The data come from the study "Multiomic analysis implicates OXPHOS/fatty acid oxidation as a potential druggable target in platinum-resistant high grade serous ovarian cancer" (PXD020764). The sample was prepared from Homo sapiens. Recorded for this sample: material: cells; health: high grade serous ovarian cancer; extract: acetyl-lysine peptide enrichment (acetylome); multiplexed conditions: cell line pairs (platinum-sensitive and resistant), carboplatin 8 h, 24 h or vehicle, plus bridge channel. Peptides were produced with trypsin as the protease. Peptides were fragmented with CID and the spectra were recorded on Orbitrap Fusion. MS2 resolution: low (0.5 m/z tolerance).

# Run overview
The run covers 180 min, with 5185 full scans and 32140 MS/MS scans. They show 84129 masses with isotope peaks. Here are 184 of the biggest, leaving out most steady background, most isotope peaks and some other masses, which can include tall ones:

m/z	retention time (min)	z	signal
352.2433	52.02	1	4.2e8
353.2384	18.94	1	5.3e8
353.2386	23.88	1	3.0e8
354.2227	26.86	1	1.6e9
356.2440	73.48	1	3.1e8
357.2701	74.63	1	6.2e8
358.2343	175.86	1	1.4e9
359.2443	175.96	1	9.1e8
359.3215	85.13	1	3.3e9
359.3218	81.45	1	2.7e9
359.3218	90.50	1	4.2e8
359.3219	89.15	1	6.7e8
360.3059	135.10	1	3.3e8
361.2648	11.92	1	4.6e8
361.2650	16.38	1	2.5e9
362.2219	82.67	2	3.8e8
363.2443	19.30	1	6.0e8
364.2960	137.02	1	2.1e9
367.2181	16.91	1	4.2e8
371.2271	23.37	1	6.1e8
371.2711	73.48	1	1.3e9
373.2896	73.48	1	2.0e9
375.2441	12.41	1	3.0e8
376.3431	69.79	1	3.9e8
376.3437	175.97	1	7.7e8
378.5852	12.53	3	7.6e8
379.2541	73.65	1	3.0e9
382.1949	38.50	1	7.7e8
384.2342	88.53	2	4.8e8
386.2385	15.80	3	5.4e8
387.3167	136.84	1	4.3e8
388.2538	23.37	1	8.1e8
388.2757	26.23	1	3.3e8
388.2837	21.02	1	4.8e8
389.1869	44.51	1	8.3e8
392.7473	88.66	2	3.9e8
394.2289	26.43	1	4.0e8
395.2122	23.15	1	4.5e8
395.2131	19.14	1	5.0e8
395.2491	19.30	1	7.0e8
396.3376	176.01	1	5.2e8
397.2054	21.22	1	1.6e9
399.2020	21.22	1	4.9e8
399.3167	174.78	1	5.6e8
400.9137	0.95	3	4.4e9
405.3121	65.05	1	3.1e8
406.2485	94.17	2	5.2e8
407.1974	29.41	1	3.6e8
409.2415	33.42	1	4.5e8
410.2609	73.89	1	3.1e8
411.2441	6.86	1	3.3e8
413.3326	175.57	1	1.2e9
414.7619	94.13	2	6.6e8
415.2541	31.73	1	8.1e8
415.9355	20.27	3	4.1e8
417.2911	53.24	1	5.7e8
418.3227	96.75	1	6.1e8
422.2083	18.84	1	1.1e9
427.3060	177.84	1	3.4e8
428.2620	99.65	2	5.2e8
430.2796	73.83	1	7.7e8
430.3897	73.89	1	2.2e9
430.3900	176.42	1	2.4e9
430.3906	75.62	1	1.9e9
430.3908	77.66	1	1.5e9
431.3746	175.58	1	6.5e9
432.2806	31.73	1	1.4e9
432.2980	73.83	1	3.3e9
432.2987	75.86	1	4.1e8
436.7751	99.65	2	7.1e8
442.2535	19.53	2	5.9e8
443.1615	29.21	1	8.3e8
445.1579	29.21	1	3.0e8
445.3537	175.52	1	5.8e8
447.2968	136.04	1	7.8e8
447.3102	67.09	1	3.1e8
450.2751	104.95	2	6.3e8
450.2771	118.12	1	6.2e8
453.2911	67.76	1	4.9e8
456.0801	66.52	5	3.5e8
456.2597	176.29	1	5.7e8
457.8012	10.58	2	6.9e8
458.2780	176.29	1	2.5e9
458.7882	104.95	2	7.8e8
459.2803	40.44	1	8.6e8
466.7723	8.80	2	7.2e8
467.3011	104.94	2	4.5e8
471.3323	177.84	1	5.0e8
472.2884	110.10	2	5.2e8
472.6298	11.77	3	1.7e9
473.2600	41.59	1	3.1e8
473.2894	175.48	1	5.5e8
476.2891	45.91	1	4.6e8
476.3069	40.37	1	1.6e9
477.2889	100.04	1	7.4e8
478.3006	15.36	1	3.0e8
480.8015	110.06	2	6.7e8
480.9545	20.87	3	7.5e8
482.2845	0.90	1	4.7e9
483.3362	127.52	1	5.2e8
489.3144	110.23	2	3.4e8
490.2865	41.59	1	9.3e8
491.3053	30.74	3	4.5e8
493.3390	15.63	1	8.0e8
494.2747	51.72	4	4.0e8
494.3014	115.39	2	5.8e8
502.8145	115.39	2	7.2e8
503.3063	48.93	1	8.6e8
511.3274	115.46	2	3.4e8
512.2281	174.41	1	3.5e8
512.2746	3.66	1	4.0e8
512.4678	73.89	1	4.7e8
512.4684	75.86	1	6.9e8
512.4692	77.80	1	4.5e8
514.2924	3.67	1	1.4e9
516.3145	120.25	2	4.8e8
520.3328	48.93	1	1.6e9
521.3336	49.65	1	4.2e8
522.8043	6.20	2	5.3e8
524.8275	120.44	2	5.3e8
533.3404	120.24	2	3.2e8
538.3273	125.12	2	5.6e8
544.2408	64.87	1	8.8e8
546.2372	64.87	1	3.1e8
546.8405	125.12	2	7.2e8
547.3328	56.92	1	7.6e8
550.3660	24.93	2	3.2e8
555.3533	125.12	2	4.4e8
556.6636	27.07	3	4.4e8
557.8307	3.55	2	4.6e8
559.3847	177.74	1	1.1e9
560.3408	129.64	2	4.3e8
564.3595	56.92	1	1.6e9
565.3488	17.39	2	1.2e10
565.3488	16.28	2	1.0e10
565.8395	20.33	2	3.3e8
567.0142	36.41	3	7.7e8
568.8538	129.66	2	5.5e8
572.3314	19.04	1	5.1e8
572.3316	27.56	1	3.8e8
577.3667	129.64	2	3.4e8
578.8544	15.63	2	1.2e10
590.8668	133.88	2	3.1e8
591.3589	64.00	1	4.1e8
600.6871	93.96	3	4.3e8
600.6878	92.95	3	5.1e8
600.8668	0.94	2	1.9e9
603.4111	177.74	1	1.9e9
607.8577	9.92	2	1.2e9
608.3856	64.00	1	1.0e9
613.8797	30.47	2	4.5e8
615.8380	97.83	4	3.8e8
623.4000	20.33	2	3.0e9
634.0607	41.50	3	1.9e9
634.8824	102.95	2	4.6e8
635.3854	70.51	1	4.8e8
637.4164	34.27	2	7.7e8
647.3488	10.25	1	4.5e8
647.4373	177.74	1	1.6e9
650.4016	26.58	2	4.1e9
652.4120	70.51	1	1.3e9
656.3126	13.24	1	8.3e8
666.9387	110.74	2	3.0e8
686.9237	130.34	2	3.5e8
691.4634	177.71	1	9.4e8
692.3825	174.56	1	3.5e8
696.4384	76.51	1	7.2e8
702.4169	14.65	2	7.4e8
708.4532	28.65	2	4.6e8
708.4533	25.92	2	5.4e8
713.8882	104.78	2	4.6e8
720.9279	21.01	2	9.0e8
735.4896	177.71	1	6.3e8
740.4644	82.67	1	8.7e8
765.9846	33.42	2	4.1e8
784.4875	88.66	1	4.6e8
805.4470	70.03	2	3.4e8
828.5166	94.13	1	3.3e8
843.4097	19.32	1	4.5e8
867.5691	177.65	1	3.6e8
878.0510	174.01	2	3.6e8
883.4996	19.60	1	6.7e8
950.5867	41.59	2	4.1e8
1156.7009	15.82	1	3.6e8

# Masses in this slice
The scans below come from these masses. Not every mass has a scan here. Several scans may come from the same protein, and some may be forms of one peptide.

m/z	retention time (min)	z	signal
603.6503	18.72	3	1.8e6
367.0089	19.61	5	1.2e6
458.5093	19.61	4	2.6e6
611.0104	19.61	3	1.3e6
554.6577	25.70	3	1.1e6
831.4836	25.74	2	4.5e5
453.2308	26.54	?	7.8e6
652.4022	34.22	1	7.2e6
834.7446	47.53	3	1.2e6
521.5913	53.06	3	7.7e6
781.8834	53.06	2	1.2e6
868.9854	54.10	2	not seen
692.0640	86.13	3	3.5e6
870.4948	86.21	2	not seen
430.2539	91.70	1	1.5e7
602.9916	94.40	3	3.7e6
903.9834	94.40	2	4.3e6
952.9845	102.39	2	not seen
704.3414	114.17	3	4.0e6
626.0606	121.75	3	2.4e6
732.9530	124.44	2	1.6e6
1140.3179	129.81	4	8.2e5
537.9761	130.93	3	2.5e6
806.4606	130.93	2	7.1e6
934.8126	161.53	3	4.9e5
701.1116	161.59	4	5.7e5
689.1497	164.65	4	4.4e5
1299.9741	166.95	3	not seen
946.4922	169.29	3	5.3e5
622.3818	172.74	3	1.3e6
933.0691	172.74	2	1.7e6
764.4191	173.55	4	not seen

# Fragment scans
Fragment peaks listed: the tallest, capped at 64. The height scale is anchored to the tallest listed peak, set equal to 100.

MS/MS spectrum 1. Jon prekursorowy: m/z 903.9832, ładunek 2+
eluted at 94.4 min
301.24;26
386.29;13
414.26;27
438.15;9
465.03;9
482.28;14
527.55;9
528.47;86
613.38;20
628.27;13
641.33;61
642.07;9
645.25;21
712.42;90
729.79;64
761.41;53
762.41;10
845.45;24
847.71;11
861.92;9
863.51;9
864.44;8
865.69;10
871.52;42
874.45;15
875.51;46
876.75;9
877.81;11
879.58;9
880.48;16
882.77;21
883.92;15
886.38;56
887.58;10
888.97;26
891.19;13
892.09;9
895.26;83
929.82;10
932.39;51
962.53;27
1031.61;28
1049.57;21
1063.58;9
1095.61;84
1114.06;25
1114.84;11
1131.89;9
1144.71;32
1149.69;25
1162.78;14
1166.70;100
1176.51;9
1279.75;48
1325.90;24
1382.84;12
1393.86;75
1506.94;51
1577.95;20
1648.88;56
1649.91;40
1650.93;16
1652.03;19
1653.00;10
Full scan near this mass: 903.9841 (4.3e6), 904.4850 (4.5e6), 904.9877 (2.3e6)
Rank 1: [TMT6plex]-ALNLAYSSIYGSYR [near certain]
Protein: Cytoplasmic FMR1-interacting protein 1 (CYFIP1, Q7L576)
Annotated peaks: [(482.28, "y4"), (645.25, "y5 +Y"), (845.45, "y7 +SI"), (932.39, "y8 +S"), (1095.61, "y9 +Y"), (1166.70, "y10 +A"), (1279.75, "y11 +L"), (1393.86, "y12 +N"), (1506.94, "y13 +L"), (301.24, "b1 +[TMT6plex]-A"), (414.26, "b2 +L"), (528.47, "b3 +N"), (641.33, "b4 +L"), (712.42, "b5 +A"), (875.51, "b6 +Y"), (962.53, "b7 +S"), (1049.57, "b8 +S"), (1162.78, "b9 +I"), (1325.90, "b10 +Y"), (1382.84, "b11 +G"), (628.27, "y5-NH3"), (1031.61, "b8-H2O"), (1144.71, "b9-H2O"), (386.29, "a2"), (613.38, "a4"), (895.26, "parent-H2O^2")]

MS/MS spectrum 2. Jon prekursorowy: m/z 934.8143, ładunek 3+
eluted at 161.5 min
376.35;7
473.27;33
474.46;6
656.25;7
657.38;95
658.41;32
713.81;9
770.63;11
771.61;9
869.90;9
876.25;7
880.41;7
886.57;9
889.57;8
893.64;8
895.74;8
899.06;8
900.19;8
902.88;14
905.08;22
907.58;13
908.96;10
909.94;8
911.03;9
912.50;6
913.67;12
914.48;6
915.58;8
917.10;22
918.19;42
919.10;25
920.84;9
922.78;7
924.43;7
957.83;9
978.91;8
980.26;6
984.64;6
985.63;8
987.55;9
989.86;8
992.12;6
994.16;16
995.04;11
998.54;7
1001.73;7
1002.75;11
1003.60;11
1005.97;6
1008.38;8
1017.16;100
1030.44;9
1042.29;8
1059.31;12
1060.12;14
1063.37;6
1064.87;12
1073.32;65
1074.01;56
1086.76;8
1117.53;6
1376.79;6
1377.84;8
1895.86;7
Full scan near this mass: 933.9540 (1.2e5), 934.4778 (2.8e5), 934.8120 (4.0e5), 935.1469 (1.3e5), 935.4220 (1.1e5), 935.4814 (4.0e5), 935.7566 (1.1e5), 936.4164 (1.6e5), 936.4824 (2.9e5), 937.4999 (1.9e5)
Rank 1: [TMT6plex]-FFGEFTGFVDMC[Carbamidomethyl]VQHIPSPK[TMT6plex] with an M+1 precursor [likely] or [TMT6plex]-FFGEFTGFVDMC[Carbamidomethyl]VQ[Deamidated]HIPSPK[TMT6plex] [long shot]
Protein: 116 kDa U5 small nuclear ribonucleoprotein component (EFTUD2, Q15029), if the peptide is right
Annotated peaks for the leading candidate: [(376.35, "y1 +K[TMT6plex]"), (473.27, "y2 +P"), (657.38, "y4 +PS"), (770.63, "y5 +I"), (907.58, "y6 +H"), (713.81, "y10^2"), (922.78, "y14^2"), (1376.79, "b10"), (1073.32, "b16^2"), (889.57, "y6-H2O"), (1117.53, "y8-NH3"), (913.67, "y14-H2O^2"), (987.55, "a7"), (474.46, "y2 iso1"), (658.41, "y4 iso1")]

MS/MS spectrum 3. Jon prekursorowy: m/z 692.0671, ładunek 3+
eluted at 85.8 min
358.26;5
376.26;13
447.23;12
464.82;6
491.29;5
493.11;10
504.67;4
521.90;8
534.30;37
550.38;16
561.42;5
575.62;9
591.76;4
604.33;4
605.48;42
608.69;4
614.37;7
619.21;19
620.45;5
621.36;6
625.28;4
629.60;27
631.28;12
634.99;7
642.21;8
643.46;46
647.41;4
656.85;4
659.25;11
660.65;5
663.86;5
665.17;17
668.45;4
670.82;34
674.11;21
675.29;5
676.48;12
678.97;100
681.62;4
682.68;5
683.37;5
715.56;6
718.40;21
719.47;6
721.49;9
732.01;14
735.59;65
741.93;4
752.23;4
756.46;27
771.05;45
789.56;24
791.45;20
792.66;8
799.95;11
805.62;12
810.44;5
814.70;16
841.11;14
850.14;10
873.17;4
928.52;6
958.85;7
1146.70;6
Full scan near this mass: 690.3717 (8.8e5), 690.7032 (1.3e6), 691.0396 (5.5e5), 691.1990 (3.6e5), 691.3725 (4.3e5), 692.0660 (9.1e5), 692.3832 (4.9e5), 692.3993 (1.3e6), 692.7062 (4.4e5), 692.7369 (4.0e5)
Rank 1: [TMT6plex]-SVVYIHGGGWALASAK[TMT6plex] [near certain]
Protein: Neutral cholesterol ester hydrolase 1 (NCEH1, Q6PIU2)
Annotated peaks: [(376.26, "y1 +K[TMT6plex]"), (447.23, "y2 +A"), (534.30, "y3 +S"), (605.48, "y4 +A"), (718.40, "y5 +L"), (789.56, "y6 +A"), (1146.70, "y10"), (791.45, "b5"), (928.52, "b6 +H"), (464.82, "b6^2"), (521.90, "b8^2 +GG"), (550.38, "b9^2 +G"), (643.46, "b10^2 +W"), (678.97, "b11^2 +A"), (735.59, "b12^2 +L"), (771.05, "b13^2 +A"), (814.70, "b14^2 +S"), (850.14, "b15^2 +A"), (358.26, "y1-H2O"), (805.62, "b14-H2O^2"), (841.11, "b15-H2O^2"), (719.47, "y5 iso1")]

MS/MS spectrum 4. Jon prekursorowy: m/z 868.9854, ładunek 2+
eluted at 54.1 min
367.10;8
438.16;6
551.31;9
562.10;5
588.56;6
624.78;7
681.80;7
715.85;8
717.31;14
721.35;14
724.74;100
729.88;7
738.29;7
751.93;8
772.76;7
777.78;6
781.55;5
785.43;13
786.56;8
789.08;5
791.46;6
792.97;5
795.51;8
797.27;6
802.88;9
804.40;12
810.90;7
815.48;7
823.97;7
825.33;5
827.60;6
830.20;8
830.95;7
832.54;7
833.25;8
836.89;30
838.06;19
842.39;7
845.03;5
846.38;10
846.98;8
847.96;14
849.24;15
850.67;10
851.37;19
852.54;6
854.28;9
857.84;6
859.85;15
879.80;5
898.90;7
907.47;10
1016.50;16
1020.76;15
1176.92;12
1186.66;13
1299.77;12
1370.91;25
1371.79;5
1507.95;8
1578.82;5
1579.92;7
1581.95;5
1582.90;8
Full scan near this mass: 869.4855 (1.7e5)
Rank 1: [TMT6plex]-HALK[Acetyl]WIRPQTSE [near certain]
Protein: Zinc finger CCCH domain-containing protein 14 (ZC3H14, Q6PJT7)
Annotated peaks: [(717.31, "y6"), (1016.50, "y8 +WI"), (1186.66, "y9 +K[Acetyl]"), (1299.77, "y10 +L"), (1370.91, "y11 +A"), (367.10, "b1 +[TMT6plex]-H"), (438.16, "b2 +A"), (551.31, "b3 +L"), (721.35, "b4 +K[Acetyl]"), (907.47, "b5 +W"), (1020.76, "b6 +I"), (1176.92, "b7 +R"), (795.51, "b11^2"), (859.85, "parent-H2O^2"), (1371.79, "y11 iso1")]

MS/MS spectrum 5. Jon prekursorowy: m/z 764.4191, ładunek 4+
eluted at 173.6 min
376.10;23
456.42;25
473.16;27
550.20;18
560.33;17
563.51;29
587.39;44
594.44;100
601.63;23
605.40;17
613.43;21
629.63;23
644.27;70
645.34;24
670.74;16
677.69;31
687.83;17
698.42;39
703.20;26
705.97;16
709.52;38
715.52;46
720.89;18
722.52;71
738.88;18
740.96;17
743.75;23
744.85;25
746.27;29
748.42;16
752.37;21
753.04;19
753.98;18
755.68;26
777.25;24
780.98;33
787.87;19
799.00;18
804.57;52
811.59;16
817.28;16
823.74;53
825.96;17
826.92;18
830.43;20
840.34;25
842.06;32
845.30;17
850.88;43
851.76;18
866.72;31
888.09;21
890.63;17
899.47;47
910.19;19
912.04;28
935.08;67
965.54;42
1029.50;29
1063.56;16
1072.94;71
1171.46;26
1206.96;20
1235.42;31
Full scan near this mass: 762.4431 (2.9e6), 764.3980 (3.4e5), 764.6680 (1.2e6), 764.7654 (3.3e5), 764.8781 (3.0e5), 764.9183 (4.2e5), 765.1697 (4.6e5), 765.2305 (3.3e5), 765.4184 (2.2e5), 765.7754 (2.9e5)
Rank 1: [TMT6plex]-FQLPVFLDSHFVYSFSPVAGPNK[TMT6plex] [very likely]
Protein: M-phase phosphoprotein 8 (MPHOSPH8, Q99549)
Annotated peaks: [(587.39, "y3 +PNK[TMT6plex]"), (644.27, "y4 +G"), (456.42, "y7^2 +PVA"), (698.42, "y11^2"), (850.88, "y21^3"), (830.43, "b12^2"), (912.04, "b13^2 +Y"), (1029.50, "b15^2 +SF"), (1072.94, "b16^2 +S"), (715.52, "y5 or b4"), (780.98, "b11^2 or y19^3"), (645.34, "y4 iso1")]

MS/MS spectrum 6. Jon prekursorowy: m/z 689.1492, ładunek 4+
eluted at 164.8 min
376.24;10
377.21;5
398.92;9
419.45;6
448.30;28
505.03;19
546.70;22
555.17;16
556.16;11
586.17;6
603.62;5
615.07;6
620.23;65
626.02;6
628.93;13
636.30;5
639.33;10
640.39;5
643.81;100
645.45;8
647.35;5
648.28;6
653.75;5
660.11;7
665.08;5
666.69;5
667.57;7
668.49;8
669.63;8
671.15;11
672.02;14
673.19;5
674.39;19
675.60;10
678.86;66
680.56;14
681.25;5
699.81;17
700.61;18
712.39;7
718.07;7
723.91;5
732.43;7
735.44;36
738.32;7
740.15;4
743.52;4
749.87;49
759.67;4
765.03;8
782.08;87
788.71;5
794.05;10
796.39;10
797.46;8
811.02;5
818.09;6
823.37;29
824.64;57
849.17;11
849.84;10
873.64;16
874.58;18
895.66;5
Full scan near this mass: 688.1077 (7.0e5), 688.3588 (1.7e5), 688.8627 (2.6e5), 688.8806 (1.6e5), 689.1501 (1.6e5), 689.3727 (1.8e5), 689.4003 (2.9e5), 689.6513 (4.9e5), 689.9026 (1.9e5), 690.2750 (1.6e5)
Rank 1: [TMT6plex]-ANNPGIVLTFVLPTEQFHLGK[TMT6plex] [near certain]
Protein: Probable ATP-dependent RNA helicase DDX56 (DDX56, Q9NY93)
Annotated peaks: [(376.24, "y1 +K[TMT6plex]"), (699.81, "y10^2"), (749.87, "y11^2 +V"), (823.37, "y12^2 +F"), (873.64, "y13^2 +T"), (796.39, "b6"), (895.66, "b7 +V"), (628.93, "b10^2 +LTF"), (678.86, "b11^2 +V"), (735.44, "b12^2 +L")]

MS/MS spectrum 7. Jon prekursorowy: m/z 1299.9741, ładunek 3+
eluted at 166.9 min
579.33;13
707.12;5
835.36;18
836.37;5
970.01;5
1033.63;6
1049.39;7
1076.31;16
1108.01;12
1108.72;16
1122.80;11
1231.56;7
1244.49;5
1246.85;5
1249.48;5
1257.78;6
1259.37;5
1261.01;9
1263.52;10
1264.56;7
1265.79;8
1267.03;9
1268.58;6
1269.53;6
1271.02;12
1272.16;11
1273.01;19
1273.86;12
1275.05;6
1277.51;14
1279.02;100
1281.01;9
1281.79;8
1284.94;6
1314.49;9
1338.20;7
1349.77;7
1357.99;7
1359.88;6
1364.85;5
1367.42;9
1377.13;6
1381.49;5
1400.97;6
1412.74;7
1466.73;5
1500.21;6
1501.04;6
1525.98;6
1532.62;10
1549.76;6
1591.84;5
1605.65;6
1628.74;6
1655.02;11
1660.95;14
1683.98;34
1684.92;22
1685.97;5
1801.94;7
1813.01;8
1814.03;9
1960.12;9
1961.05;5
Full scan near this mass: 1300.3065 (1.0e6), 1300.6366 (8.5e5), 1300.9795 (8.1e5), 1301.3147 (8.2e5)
Rank 1: [TMT6plex]-FSDAGQPM[Oxidation]SFVLEFHFEPNEYFTNEVLTK[TMT6plex] [very likely]
Protein: Nucleosome assembly protein 1-like 1 (NAP1L1, P55209)
Annotated peaks: [(1033.63, "y7"), (1683.98, "y12"), (1813.01, "y13 +E"), (1960.12, "y14 +F"), (1049.39, "y15^2 +H"), (1122.80, "y16^2 +F"), (1532.62, "y23^2"), (579.33, "b3 +[TMT6plex]-FSD"), (835.36, "b6 +AGQ"), (1412.74, "b11"), (1525.98, "b12 +L"), (1801.94, "b14 +EF"), (970.01, "b15^2 +H"), (1108.01, "b17^2 +FE"), (1359.88, "b21^2"), (1605.65, "b25^2"), (1655.02, "b26^2 or b13"), (836.37, "b6 iso1"), (1684.92, "y12 iso1"), (1814.03, "y13 iso1"), (1961.05, "y14 iso1")]

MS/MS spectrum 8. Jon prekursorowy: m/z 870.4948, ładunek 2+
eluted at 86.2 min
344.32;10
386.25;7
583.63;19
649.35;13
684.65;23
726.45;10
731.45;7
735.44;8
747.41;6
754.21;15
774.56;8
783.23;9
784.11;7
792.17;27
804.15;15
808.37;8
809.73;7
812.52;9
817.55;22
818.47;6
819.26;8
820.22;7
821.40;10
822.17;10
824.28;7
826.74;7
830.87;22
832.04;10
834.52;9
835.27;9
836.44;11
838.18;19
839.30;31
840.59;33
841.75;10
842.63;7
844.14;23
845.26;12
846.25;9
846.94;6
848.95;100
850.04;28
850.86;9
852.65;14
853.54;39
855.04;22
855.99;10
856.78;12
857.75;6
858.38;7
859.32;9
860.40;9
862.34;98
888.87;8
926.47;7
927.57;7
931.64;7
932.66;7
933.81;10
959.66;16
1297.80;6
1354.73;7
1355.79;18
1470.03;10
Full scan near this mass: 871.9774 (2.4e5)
Rank 1: [TMT6plex]-RVVYSAFLMATPR [near certain]
Protein: 116 kDa U5 small nuclear ribonucleoprotein component (EFTUD2, Q15029)
Annotated peaks: [(835.27, "y7"), (1354.73, "y12"), (386.25, "b1 +[TMT6plex]-R"), (747.41, "b4 +VVY"), (834.52, "b5 +S"), (583.63, "b8^2 +AFL"), (684.65, "b10^2 +MA"), (817.55, "b5-NH3"), (862.34, "parent-NH3^2")]

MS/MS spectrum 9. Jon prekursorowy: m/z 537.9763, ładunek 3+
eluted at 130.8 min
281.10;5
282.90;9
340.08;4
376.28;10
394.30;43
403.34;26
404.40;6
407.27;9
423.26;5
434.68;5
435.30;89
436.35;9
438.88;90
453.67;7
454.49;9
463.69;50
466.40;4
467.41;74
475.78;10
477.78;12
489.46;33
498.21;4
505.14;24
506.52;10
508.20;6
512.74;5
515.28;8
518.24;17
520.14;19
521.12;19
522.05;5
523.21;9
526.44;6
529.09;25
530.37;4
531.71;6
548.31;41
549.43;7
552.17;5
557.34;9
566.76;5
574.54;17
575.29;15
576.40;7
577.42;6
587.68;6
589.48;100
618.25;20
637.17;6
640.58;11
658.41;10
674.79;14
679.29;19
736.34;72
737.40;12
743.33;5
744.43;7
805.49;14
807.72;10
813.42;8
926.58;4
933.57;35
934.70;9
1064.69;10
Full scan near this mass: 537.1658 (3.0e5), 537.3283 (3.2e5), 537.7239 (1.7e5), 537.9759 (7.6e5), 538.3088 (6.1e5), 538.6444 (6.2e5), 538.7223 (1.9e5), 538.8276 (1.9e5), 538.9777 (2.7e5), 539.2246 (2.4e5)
Rank 1: [TMT6plex]-TLITFAGMIPYR [near certain]
Protein: Nuclear pore complex protein Nup93 (NUP93, Q8N1F7)
Annotated peaks: [(435.30, "y3 +PYR"), (548.31, "y4 +I"), (679.29, "y5 +M"), (736.34, "y6 +G"), (477.78, "y8^2 +FA"), (557.34, "b3 +[TMT6plex]-TLI"), (658.41, "b4 +T"), (805.49, "b5 +F"), (438.88, "b6^2 +A"), (933.57, "b7 +G"), (467.41, "b7^2"), (1064.69, "b8 +M"), (589.48, "b9^2 +I"), (530.37, "y4-H2O"), (436.35, "y3 iso1"), (549.43, "y4 iso1"), (737.40, "y6 iso1"), (934.70, "b7 iso1")]

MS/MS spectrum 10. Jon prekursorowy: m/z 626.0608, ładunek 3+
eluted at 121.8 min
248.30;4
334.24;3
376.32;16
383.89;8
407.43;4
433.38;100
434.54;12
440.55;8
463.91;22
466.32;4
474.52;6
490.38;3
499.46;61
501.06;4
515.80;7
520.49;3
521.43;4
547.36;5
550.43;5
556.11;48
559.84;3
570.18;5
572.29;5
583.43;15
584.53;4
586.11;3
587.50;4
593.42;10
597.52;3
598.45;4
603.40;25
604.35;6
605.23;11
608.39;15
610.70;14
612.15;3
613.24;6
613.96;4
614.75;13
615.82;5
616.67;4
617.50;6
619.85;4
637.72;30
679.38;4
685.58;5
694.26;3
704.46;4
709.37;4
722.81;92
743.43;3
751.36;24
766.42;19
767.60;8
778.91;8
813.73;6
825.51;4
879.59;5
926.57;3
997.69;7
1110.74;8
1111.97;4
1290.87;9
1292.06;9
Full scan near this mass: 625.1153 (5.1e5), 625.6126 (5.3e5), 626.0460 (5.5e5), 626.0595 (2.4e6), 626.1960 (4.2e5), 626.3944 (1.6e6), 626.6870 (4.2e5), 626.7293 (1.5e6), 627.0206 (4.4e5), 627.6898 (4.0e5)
Rank 1: [TMT6plex]-VANVSLLALYK[Acetyl]GK[TMT6plex] [near certain]
Protein: Small ribosomal subunit protein uS12 (RPS23, P62266)
Annotated peaks: [(376.32, "y1 +K[TMT6plex]"), (433.38, "y2 +G"), (603.40, "y3 +K[Acetyl]"), (766.42, "y4 +Y"), (383.89, "y4^2"), (879.59, "y5 +L"), (407.43, "b6^2"), (926.57, "b7 +L"), (463.91, "b7^2"), (997.69, "b8 +A"), (499.46, "b8^2"), (1110.74, "b9 +L"), (556.11, "b9^2"), (637.72, "b10^2 +Y"), (722.81, "b11^2 +K[Acetyl]"), (751.36, "b12^2 +G"), (490.38, "b8-H2O^2"), (434.54, "y2 iso1"), (604.35, "y3 iso1"), (767.60, "y4 iso1")]

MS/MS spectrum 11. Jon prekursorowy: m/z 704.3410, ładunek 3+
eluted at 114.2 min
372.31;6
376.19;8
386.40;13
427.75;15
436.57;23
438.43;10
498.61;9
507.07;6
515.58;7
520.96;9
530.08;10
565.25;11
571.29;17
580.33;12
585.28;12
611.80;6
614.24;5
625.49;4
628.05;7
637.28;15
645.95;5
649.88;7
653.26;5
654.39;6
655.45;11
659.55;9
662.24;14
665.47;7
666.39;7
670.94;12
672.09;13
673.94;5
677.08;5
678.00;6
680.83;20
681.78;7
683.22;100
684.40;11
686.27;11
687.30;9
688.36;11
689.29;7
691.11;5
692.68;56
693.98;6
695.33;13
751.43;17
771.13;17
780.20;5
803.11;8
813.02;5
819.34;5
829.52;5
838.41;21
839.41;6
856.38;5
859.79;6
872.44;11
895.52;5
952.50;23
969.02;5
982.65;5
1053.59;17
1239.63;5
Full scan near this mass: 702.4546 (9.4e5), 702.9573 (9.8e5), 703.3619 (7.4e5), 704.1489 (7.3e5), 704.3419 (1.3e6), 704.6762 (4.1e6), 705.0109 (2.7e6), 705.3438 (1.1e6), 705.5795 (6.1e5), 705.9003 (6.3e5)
Rank 1: [TMT6plex]-AHFWTWTNSWENFR [near certain]
Protein: N-acetylgalactosamine-6-sulfatase (GALNS, P34059)
Annotated peaks: [(565.25, "y4"), (751.43, "y5 +W"), (376.19, "y5^2"), (838.41, "y6 +S"), (952.50, "y7 +N"), (1053.59, "y8 +T"), (1239.63, "y9 +W"), (670.94, "y10^2 +T"), (438.43, "b2 +[TMT6plex]-AH"), (585.28, "b3 +F"), (386.40, "b4^2 +W"), (872.44, "b5 +T"), (530.08, "b6^2 +W"), (580.33, "b7^2 +T"), (637.28, "b8^2 +N"), (680.83, "b9^2 +S"), (895.52, "b12^2 +WEN"), (969.02, "b13^2 +F"), (571.29, "b7-H2O^2"), (672.09, "b9-H2O^2"), (839.41, "y6 iso1")]

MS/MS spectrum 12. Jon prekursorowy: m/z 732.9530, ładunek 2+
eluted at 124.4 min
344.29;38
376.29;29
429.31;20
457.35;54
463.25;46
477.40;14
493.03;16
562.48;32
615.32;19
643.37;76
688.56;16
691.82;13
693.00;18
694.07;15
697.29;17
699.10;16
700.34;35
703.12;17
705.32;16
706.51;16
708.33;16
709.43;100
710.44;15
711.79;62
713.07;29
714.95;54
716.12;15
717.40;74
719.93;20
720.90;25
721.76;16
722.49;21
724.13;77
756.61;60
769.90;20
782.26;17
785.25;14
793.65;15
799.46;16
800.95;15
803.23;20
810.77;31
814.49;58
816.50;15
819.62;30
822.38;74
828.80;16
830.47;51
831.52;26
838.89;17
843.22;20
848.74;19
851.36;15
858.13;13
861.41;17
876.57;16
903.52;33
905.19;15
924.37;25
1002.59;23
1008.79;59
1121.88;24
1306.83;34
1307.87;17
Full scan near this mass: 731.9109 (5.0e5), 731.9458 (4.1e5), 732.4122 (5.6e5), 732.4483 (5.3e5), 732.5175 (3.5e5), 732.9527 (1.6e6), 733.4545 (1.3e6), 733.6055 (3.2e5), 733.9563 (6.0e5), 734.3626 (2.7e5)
Rank 1: [TMT6plex]-NLWIFVSK[TMT6plex] [near certain]
Protein: Chromodomain-helicase-DNA-binding protein 1 (CHD1, O14646) (or a close relative)
Annotated peaks: [(376.29, "y1 +K[TMT6plex]"), (463.25, "y2 +S"), (562.48, "y3 +V"), (709.43, "y4 +F"), (822.38, "y5 +I"), (1008.79, "y6 +W"), (1121.88, "y7 +L"), (344.29, "b1 +[TMT6plex]-N"), (457.35, "b2 +L"), (643.37, "b3 +W"), (756.61, "b4 +I"), (903.52, "b5 +F"), (1002.59, "b6 +V"), (429.31, "a2"), (615.32, "a3"), (724.13, "parent-H2O^2"), (710.44, "y4 iso1")]

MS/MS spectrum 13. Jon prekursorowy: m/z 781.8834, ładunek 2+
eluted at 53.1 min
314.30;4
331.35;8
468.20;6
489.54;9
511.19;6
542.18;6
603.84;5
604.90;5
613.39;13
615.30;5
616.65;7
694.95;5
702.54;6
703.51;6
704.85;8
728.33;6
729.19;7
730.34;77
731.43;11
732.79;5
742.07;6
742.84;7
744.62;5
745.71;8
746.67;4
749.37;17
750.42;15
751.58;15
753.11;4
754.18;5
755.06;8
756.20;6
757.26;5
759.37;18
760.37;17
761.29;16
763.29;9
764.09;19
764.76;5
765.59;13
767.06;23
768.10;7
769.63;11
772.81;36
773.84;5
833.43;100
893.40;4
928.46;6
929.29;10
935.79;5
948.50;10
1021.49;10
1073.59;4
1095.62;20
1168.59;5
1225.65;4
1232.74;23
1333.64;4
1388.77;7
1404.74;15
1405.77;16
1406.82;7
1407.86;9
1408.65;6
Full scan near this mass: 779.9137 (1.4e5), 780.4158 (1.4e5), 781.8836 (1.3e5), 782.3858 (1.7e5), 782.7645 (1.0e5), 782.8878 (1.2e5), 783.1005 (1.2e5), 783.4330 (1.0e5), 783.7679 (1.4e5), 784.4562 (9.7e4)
Rank 1: [TMT6plex]-THFDYQFGYR [near certain]
Protein: La-related protein 1 (LARP1, Q6PKG0)
Annotated peaks: [(542.18, "y4"), (833.43, "y6 +YQ"), (948.50, "y7 +D"), (1095.62, "y8 +F"), (1232.74, "y9 +H"), (331.35, "b1 +[TMT6plex]-T"), (468.20, "b2 +H"), (615.30, "b3 +F"), (730.34, "b4 +D"), (893.40, "b5 +Y"), (1021.49, "b6 +Q"), (1168.59, "b7 +F"), (1225.65, "b8 +G"), (613.39, "b8^2"), (1388.77, "b9 +Y"), (702.54, "a4"), (772.81, "parent-H2O^2"), (731.43, "b4 iso1")]

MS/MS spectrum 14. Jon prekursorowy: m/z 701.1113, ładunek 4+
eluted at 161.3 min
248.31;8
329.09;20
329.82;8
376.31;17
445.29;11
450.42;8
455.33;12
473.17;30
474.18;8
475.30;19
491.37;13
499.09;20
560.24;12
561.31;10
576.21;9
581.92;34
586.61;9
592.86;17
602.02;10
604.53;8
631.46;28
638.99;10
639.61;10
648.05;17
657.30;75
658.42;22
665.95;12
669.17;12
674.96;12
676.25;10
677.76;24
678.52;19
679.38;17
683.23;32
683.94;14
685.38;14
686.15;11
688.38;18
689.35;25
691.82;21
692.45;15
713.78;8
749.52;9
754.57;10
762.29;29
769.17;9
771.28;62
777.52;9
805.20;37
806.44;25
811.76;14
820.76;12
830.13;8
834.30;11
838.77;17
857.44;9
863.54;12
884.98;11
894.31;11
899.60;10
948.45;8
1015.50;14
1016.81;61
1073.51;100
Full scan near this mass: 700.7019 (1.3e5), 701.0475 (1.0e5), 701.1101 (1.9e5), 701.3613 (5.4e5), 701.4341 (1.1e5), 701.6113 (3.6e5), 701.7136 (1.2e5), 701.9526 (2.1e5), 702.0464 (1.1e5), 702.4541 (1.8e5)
Rank 1: [TMT6plex]-FFGEFTGFVDMC[Carbamidomethyl]VQHIPSPK[TMT6plex] [near certain]
Protein: 116 kDa U5 small nuclear ribonucleoprotein component (EFTUD2, Q15029)
Annotated peaks: [(376.31, "y1 +K[TMT6plex]"), (473.17, "y2 +P"), (560.24, "y3 +S"), (657.30, "y4 +P"), (771.28, "y11^2"), (857.44, "b5"), (1015.50, "b7 +TG"), (581.92, "b8^2 +F"), (754.57, "b11^2 +VDM"), (834.30, "b12^2 +C[Carbamidomethyl]"), (1016.81, "b15^2 +VQH"), (1073.51, "b16^2 +I"), (474.18, "y2 iso1"), (658.42, "y4 iso1")]

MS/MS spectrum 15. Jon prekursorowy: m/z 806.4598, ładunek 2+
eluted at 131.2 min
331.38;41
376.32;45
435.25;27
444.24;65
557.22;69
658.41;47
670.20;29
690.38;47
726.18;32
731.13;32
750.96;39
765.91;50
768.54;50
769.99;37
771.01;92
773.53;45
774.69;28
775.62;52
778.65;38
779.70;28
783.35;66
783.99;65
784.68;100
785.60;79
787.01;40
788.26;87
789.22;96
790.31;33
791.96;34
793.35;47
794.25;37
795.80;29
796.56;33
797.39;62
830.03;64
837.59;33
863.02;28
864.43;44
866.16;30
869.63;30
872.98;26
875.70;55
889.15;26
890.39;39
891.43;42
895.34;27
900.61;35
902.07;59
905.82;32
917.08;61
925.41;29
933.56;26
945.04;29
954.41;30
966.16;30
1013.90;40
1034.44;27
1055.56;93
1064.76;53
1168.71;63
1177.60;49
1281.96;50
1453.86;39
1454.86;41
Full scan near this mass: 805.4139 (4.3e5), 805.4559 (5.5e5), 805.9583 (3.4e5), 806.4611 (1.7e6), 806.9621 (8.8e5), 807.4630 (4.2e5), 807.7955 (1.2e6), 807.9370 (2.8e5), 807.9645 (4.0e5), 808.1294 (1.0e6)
The same neutral mass as scan 9, at another charge and at about the same time. The peaks in common include that scan's b3, b4, b7, b8 and y3.
Rank 1: [TMT6plex]-TLITFAGMIPYR [near certain]
Protein: Nuclear pore complex protein Nup93 (NUP93, Q8N1F7)
Annotated peaks: [(435.25, "y3 +PYR"), (954.41, "y8"), (1055.56, "y9 +T"), (1168.71, "y10 +I"), (1281.96, "y11 +L"), (331.38, "b1 +[TMT6plex]-T"), (444.24, "b2 +L"), (557.22, "b3 +I"), (658.41, "b4 +T"), (933.56, "b7 +FAG"), (1064.76, "b8 +M"), (1177.60, "b9 +I"), (797.39, "parent-H2O^2")]

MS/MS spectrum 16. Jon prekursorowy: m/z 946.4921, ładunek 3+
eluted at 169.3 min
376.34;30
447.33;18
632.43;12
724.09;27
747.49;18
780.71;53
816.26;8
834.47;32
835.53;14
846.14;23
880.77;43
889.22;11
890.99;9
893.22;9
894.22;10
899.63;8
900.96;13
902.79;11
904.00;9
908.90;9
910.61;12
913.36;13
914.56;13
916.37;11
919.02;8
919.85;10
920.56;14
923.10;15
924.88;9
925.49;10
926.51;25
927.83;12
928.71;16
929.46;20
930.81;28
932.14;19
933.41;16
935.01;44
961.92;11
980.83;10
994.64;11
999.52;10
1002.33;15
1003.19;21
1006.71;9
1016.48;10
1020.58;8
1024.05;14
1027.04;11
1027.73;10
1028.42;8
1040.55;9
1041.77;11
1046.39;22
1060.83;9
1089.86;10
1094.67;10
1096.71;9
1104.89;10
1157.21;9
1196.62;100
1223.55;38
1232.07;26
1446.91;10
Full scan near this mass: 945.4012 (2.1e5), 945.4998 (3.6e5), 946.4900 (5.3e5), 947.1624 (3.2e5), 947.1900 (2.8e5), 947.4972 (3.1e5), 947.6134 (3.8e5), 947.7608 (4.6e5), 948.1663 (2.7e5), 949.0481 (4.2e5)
Rank 1: [TMT6plex]-ALYYWNNEYIMSLISDNAAK[TMT6plex] [very likely]
Protein: Serine/threonine-protein phosphatase 2A 56 kDa regulatory subunit gamma isoform (PPP2R5C, Q13362)
Annotated peaks: [(376.34, "y1 +K[TMT6plex]"), (447.33, "y2 +A"), (632.43, "y4 +NA"), (747.49, "y5 +D"), (834.47, "y6 +S"), (899.63, "y14^2"), (926.51, "b5"), (1040.55, "b6 +N"), (780.71, "b10^2"), (846.14, "b11^2 +M"), (1232.07, "b19^2"), (880.77, "b12-H2O^2"), (1094.67, "b16-H2O^2"), (835.53, "y6 iso1")]

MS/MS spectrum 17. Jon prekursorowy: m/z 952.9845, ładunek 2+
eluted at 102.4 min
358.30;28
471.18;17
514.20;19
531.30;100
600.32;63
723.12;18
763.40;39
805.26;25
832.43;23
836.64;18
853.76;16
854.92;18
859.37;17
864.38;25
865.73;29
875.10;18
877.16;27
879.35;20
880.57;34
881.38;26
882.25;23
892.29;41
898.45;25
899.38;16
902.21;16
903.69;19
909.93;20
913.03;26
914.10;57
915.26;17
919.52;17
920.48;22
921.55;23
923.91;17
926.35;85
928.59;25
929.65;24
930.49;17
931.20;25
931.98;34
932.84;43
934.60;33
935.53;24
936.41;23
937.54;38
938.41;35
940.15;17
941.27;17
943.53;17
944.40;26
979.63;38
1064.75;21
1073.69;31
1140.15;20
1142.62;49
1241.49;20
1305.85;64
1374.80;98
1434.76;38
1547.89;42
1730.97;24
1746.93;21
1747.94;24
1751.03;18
Rank 1: [TMT6plex]-QIEYYFSVDNLER [near certain]
Protein: La-related protein 1 (LARP1, Q6PKG0)
Annotated peaks: [(531.30, "y4"), (832.43, "y7 +SVD"), (979.63, "y8 +F"), (1142.62, "y9 +Y"), (1305.85, "y10 +Y"), (1434.76, "y11 +E"), (1547.89, "y12 +I"), (358.30, "b1 +[TMT6plex]-Q"), (471.18, "b2 +I"), (600.32, "b3 +E"), (763.40, "b4 +Y"), (926.35, "b5 +Y"), (1073.69, "b6 +F"), (1374.80, "b9 +SVD"), (1730.97, "b12 +NLE"), (898.45, "a5"), (944.40, "parent-H2O^2")]

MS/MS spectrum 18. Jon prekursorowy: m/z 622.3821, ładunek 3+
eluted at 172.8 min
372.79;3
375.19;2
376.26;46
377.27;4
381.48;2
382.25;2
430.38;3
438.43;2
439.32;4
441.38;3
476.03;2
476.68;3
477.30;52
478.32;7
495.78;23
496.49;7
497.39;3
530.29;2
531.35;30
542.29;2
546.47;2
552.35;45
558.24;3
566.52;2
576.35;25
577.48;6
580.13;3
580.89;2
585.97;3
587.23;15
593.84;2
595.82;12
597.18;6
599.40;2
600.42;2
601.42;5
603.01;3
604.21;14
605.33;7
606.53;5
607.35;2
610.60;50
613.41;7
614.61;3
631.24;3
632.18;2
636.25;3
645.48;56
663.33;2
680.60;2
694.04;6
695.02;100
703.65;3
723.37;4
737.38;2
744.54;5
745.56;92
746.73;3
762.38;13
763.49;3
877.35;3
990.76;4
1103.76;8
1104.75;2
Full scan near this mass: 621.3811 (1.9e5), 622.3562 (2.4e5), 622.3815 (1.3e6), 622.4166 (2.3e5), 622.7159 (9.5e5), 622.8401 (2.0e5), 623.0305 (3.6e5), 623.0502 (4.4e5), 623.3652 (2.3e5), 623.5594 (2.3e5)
Rank 1: [TMT6plex]-SQAFTLLLWVTK[TMT6plex] [near certain]
Protein: MMS19 nucleotide excision repair protein homolog (MMS19, Q96T76)
Annotated peaks: [(376.26, "y1 +K[TMT6plex]"), (477.30, "y2 +T"), (576.35, "y3 +V"), (762.38, "y4 +W"), (663.33, "b4"), (495.78, "b7^2 +TLL"), (1103.76, "b8 +L"), (552.35, "b8^2"), (645.48, "b9^2 +W"), (695.02, "b10^2 +V"), (745.56, "b11^2 +T"), (377.27, "y1 iso1"), (478.32, "y2 iso1"), (577.48, "y3 iso1"), (763.49, "y4 iso1"), (1104.75, "b8 iso1")]

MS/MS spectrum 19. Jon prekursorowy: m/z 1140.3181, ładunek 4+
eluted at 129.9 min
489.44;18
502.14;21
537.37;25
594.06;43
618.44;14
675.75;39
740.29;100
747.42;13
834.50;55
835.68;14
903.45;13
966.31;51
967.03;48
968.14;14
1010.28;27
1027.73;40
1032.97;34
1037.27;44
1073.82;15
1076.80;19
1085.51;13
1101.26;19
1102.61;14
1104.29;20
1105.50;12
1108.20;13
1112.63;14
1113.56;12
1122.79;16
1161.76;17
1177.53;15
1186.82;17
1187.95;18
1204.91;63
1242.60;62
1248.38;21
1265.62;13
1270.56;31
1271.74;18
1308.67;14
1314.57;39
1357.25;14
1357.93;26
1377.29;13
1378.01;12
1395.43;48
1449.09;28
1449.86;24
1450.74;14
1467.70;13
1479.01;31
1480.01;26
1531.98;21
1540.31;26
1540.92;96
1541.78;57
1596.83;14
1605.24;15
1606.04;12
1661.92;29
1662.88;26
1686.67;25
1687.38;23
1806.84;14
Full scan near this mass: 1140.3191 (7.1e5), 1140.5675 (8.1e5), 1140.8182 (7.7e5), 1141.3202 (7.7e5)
Rank 1: [TMT6plex]-RFEIINAIYEPTEEEC[Carbamidomethyl]EWK[TMT6plex]PDEEDEISEELK[TMT6plex] with an M+1 precursor [likely]
Protein: Nucleosome assembly protein 1-like 1 (NAP1L1, P55209), if the peptide is right
Annotated peaks: [(489.44, "y2 +LK[TMT6plex]"), (618.44, "y3 +E"), (747.42, "y4 +E"), (834.50, "y5 +S"), (1076.80, "y7 +EI"), (1661.92, "y12"), (1010.28, "y13^2 +K[TMT6plex]"), (1540.31, "y21^2"), (1686.67, "y23^2 +YE"), (502.14, "b6^2"), (1073.82, "b7 +A"), (537.37, "b7^2"), (1186.82, "b8 +I"), (594.06, "b8^2"), (675.75, "b9^2 +Y"), (1479.01, "b10 +E"), (740.29, "b10^2"), (903.45, "b13^2 +PTE"), (1032.97, "b15^2 +EE"), (1112.63, "b16^2 +C[Carbamidomethyl]"), (1177.53, "b17^2 +E"), (1270.56, "b18^2 +W"), (1449.09, "b19^2 +K[TMT6plex]"), (966.31, "b19^3"), (1037.27, "b21^3 +PD"), (1357.25, "b29^3"), (835.68, "y5 iso1"), (1480.01, "b10 iso1"), (1662.88, "y12 iso1")]

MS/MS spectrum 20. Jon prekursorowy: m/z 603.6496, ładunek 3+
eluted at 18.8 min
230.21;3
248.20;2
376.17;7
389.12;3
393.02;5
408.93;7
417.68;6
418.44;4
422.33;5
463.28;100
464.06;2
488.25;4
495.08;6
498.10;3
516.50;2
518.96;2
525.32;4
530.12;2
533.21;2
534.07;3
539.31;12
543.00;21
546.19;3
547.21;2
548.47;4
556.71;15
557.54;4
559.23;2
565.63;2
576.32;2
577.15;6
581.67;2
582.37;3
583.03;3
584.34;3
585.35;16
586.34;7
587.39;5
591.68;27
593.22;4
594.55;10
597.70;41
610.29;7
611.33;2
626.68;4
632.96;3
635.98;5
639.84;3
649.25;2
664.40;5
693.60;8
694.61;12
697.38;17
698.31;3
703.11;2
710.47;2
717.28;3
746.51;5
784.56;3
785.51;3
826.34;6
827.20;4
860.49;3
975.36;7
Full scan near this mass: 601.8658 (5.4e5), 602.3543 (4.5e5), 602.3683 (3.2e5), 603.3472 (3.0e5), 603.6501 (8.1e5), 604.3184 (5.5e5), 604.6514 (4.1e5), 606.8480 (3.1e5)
Rank 1: [TMT6plex]-C[Carbamidomethyl]SVK[Acetyl]NDHSAYK[TMT6plex] [near certain]
Protein: Cytoplasmic FMR1-interacting protein 1 (CYFIP1, Q7L576) (or a close relative)
Annotated peaks: [(376.17, "y1 +K[TMT6plex]"), (539.31, "y2 +Y"), (610.29, "y3 +A"), (697.38, "y4 +S"), (417.68, "y5^2 +H"), (576.32, "b3 +[TMT6plex]-C[Carbamidomethyl]SV"), (860.49, "b5 +K[Acetyl]N"), (975.36, "b6 +D"), (488.25, "b6^2"), (556.71, "b7^2 +H"), (717.28, "b10^2 +SAY"), (591.68, "b8-NH3^2 or b8-H2O^2"), (597.70, "parent-H2O^3"), (611.33, "y3 iso1"), (698.31, "y4 iso1")]

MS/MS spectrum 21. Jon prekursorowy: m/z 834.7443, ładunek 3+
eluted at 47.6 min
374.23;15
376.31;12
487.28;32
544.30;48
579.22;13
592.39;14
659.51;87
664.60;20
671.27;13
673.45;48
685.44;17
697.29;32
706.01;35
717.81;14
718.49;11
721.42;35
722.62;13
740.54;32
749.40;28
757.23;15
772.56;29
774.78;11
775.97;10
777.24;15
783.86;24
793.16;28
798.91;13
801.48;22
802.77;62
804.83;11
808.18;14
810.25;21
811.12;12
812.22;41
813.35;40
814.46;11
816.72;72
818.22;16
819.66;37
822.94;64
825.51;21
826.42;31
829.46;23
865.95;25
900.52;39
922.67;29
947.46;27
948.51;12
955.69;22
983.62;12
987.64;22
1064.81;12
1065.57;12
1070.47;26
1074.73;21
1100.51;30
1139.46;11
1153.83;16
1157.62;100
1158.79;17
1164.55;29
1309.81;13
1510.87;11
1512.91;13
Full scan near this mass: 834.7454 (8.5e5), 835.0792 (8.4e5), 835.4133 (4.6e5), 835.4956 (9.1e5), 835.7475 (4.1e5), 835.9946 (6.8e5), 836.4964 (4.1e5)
Rank 1: [TMT6plex]-QEPLEEDSPSSSSAGLDK[Acetyl]AQR [near certain]
Protein: Fos-related antigen 2 (FOSL2, P15408)
Annotated peaks: [(374.23, "y3 +AQR"), (544.30, "y4 +K[Acetyl]"), (659.51, "y5 +D"), (772.56, "y6 +L"), (829.46, "y7 +G"), (900.52, "y8 +A"), (987.64, "y9 +S"), (1074.73, "y10 +S"), (673.45, "y13^2 +PSS"), (774.78, "y15^2 +DS"), (487.28, "b2 +[TMT6plex]-QE"), (697.29, "b4 +PL"), (826.42, "b5 +E"), (955.69, "b6 +E"), (1070.47, "b7 +D"), (1157.62, "b8 +S"), (671.27, "b10^2 +PS"), (865.95, "b15^2"), (922.67, "b16^2 +L"), (1100.51, "b19^2 +DK[Acetyl]A"), (1164.55, "b20^2 +Q"), (1139.46, "b8-H2O"), (706.01, "b11-H2O^2"), (749.40, "b12-H2O^2"), (793.16, "b13-H2O^2"), (1158.79, "b8 iso1")]

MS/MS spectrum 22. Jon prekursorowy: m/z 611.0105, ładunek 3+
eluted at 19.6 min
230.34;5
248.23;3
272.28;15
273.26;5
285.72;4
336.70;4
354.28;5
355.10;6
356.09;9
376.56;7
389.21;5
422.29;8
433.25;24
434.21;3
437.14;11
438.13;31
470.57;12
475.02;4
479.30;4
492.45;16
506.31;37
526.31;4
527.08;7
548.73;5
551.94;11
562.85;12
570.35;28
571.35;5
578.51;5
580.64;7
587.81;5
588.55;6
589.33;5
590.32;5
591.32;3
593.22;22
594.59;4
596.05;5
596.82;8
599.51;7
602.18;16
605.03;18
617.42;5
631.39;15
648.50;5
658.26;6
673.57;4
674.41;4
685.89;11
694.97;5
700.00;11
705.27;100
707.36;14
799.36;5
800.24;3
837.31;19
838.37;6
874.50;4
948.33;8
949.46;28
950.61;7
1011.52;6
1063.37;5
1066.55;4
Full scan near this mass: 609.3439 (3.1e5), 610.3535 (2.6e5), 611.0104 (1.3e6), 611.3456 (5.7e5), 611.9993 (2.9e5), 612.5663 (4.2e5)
Rank 1: [TMT6plex]-NVTLC[Carbamidomethyl]GHLHHGK[TMT6plex] [near certain]
Protein: 116 kDa U5 small nuclear ribonucleoprotein component (EFTUD2, Q15029)
Annotated peaks: [(433.25, "y2 +GK[TMT6plex]"), (570.35, "y3 +H"), (707.36, "y4 +H"), (479.30, "y6^2 +HL"), (587.81, "y8^2 +C[Carbamidomethyl]G"), (694.97, "y10^2 +TL"), (874.50, "b6"), (438.13, "b6^2"), (1011.52, "b7 +H"), (506.31, "b7^2"), (562.85, "b8^2 +L"), (631.39, "b9^2 +H"), (700.00, "b10^2 +H"), (685.89, "y10-H2O^2"), (526.31, "b3-H2O"), (799.36, "b5-H2O"), (605.03, "parent-H2O^3"), (434.21, "y2 iso1"), (571.35, "y3 iso1")]

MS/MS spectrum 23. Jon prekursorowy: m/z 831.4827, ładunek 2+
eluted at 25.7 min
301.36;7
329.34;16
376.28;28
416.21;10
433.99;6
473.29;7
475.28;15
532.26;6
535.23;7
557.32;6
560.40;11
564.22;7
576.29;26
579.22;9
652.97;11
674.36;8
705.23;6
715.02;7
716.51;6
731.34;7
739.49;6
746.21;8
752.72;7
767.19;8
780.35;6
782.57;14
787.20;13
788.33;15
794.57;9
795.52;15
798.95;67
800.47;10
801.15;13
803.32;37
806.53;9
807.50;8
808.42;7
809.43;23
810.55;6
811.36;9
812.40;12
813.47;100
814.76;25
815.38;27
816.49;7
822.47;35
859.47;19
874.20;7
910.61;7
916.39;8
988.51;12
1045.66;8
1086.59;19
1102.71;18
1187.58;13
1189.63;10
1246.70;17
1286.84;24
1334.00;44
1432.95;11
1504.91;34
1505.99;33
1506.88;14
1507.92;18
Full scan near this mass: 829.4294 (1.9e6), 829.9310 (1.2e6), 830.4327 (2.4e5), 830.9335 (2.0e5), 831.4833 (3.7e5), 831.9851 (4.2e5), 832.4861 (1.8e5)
Rank 1: [TMT6plex]-VSGSGGGGAGK[Acetyl]TVK[TMT6plex] [near certain]
Protein: Transcription factor SOX-11 (SOX11, P35716)
Annotated peaks: [(376.28, "y1 +K[TMT6plex]"), (475.28, "y2 +V"), (576.29, "y3 +T"), (803.32, "y5 +GK[Acetyl]"), (988.51, "y8 +GGA"), (1045.66, "y9 +G"), (1102.71, "y10 +G"), (1189.63, "y11 +S"), (1246.70, "y12 +G"), (1334.00, "y13 +S"), (329.34, "b1 +[TMT6plex]-V"), (416.21, "b2 +S"), (473.29, "b3 +G"), (560.40, "b4 +S"), (674.36, "b6 +GG"), (731.34, "b7 +G"), (788.33, "b8 +G"), (859.47, "b9 +A"), (916.39, "b10 +G"), (1086.59, "b11 +K[Acetyl]"), (1187.58, "b12 +T"), (1286.84, "b13 +V"), (301.36, "a1"), (532.26, "a4"), (822.47, "parent-H2O^2")]

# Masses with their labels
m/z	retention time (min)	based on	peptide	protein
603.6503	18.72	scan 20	[TMT6plex]-C[Carbamidomethyl]SVK[Acetyl]NDHSAYK[TMT6plex]	CYFIP1 (or a close relative)
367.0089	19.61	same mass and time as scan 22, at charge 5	[TMT6plex]-NVTLC[Carbamidomethyl]GHLHHGK[TMT6plex]	EFTUD2
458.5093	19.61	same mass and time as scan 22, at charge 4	[TMT6plex]-NVTLC[Carbamidomethyl]GHLHHGK[TMT6plex]	EFTUD2
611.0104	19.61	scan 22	[TMT6plex]-NVTLC[Carbamidomethyl]GHLHHGK[TMT6plex]	EFTUD2
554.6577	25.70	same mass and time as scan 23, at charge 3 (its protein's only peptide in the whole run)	[TMT6plex]-VSGSGGGGAGK[Acetyl]TVK[TMT6plex]	SOX11 (rests on one peptide)
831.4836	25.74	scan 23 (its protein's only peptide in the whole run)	[TMT6plex]-VSGSGGGGAGK[Acetyl]TVK[TMT6plex]	SOX11 (rests on one peptide)
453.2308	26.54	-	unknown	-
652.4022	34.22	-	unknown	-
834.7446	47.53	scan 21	[TMT6plex]-QEPLEEDSPSSSSAGLDK[Acetyl]AQR	FOSL2
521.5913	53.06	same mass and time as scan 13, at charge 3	[TMT6plex]-THFDYQFGYR	LARP1
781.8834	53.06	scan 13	[TMT6plex]-THFDYQFGYR	LARP1
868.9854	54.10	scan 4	[TMT6plex]-HALK[Acetyl]WIRPQTSE	ZC3H14
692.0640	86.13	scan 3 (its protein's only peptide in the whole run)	[TMT6plex]-SVVYIHGGGWALASAK[TMT6plex]	NCEH1 (rests on one peptide)
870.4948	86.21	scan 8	[TMT6plex]-RVVYSAFLMATPR	EFTUD2
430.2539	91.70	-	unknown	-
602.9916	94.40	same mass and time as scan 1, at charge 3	[TMT6plex]-ALNLAYSSIYGSYR	CYFIP1
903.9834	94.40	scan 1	[TMT6plex]-ALNLAYSSIYGSYR	CYFIP1
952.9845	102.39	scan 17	[TMT6plex]-QIEYYFSVDNLER	LARP1
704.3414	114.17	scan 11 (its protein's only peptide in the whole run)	[TMT6plex]-AHFWTWTNSWENFR	GALNS (rests on one peptide)
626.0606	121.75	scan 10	[TMT6plex]-VANVSLLALYK[Acetyl]GK[TMT6plex]	RPS23
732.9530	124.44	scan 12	[TMT6plex]-NLWIFVSK[TMT6plex]	CHD1 (or a close relative)
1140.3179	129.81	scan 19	[TMT6plex]-RFEIINAIYEPTEEEC[Carbamidomethyl]EWK[TMT6plex]PDEEDEISEELK[TMT6plex] with an M+1 precursor (uncertain)	NAP1L1, if the peptide is right
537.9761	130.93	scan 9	[TMT6plex]-TLITFAGMIPYR	NUP93
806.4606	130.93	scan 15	[TMT6plex]-TLITFAGMIPYR	NUP93
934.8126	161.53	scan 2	[TMT6plex]-FFGEFTGFVDMC[Carbamidomethyl]VQHIPSPK[TMT6plex] with an M+1 precursor (uncertain)	EFTUD2, if the peptide is right
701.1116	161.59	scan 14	[TMT6plex]-FFGEFTGFVDMC[Carbamidomethyl]VQHIPSPK[TMT6plex]	EFTUD2
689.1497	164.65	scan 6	[TMT6plex]-ANNPGIVLTFVLPTEQFHLGK[TMT6plex]	DDX56
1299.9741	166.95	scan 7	[TMT6plex]-FSDAGQPM[Oxidation]SFVLEFHFEPNEYFTNEVLTK[TMT6plex]	NAP1L1
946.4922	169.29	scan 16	[TMT6plex]-ALYYWNNEYIMSLISDNAAK[TMT6plex]	PPP2R5C
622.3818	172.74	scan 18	[TMT6plex]-SQAFTLLLWVTK[TMT6plex]	MMS19
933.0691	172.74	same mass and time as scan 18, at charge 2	[TMT6plex]-SQAFTLLLWVTK[TMT6plex]	MMS19
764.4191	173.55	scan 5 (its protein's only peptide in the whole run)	[TMT6plex]-FQLPVFLDSHFVYSFSPVAGPNK[TMT6plex]	MPHOSPH8 (rests on one peptide)

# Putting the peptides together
- Scans 1 and 20: 2 peptides of Cytoplasmic FMR1-interacting protein 1 (CYFIP1, Q7L576). These scans cover residues 179-189 and 893-906 of its 1253 residues. 1 of the peptides could also come from a close relative.
- Scans 8, 14 and 22: 3 peptides of 116 kDa U5 small nuclear ribonucleoprotein component (EFTUD2, Q15029). These scans cover residues 131-142, 423-442 and 814-826 of its 972 residues. Scan 2 may belong here too.
- Scans 13 and 17: 2 peptides of La-related protein 1 (LARP1, Q6PKG0). These scans cover residues 357-366 and 410-422 of its 1096 residues.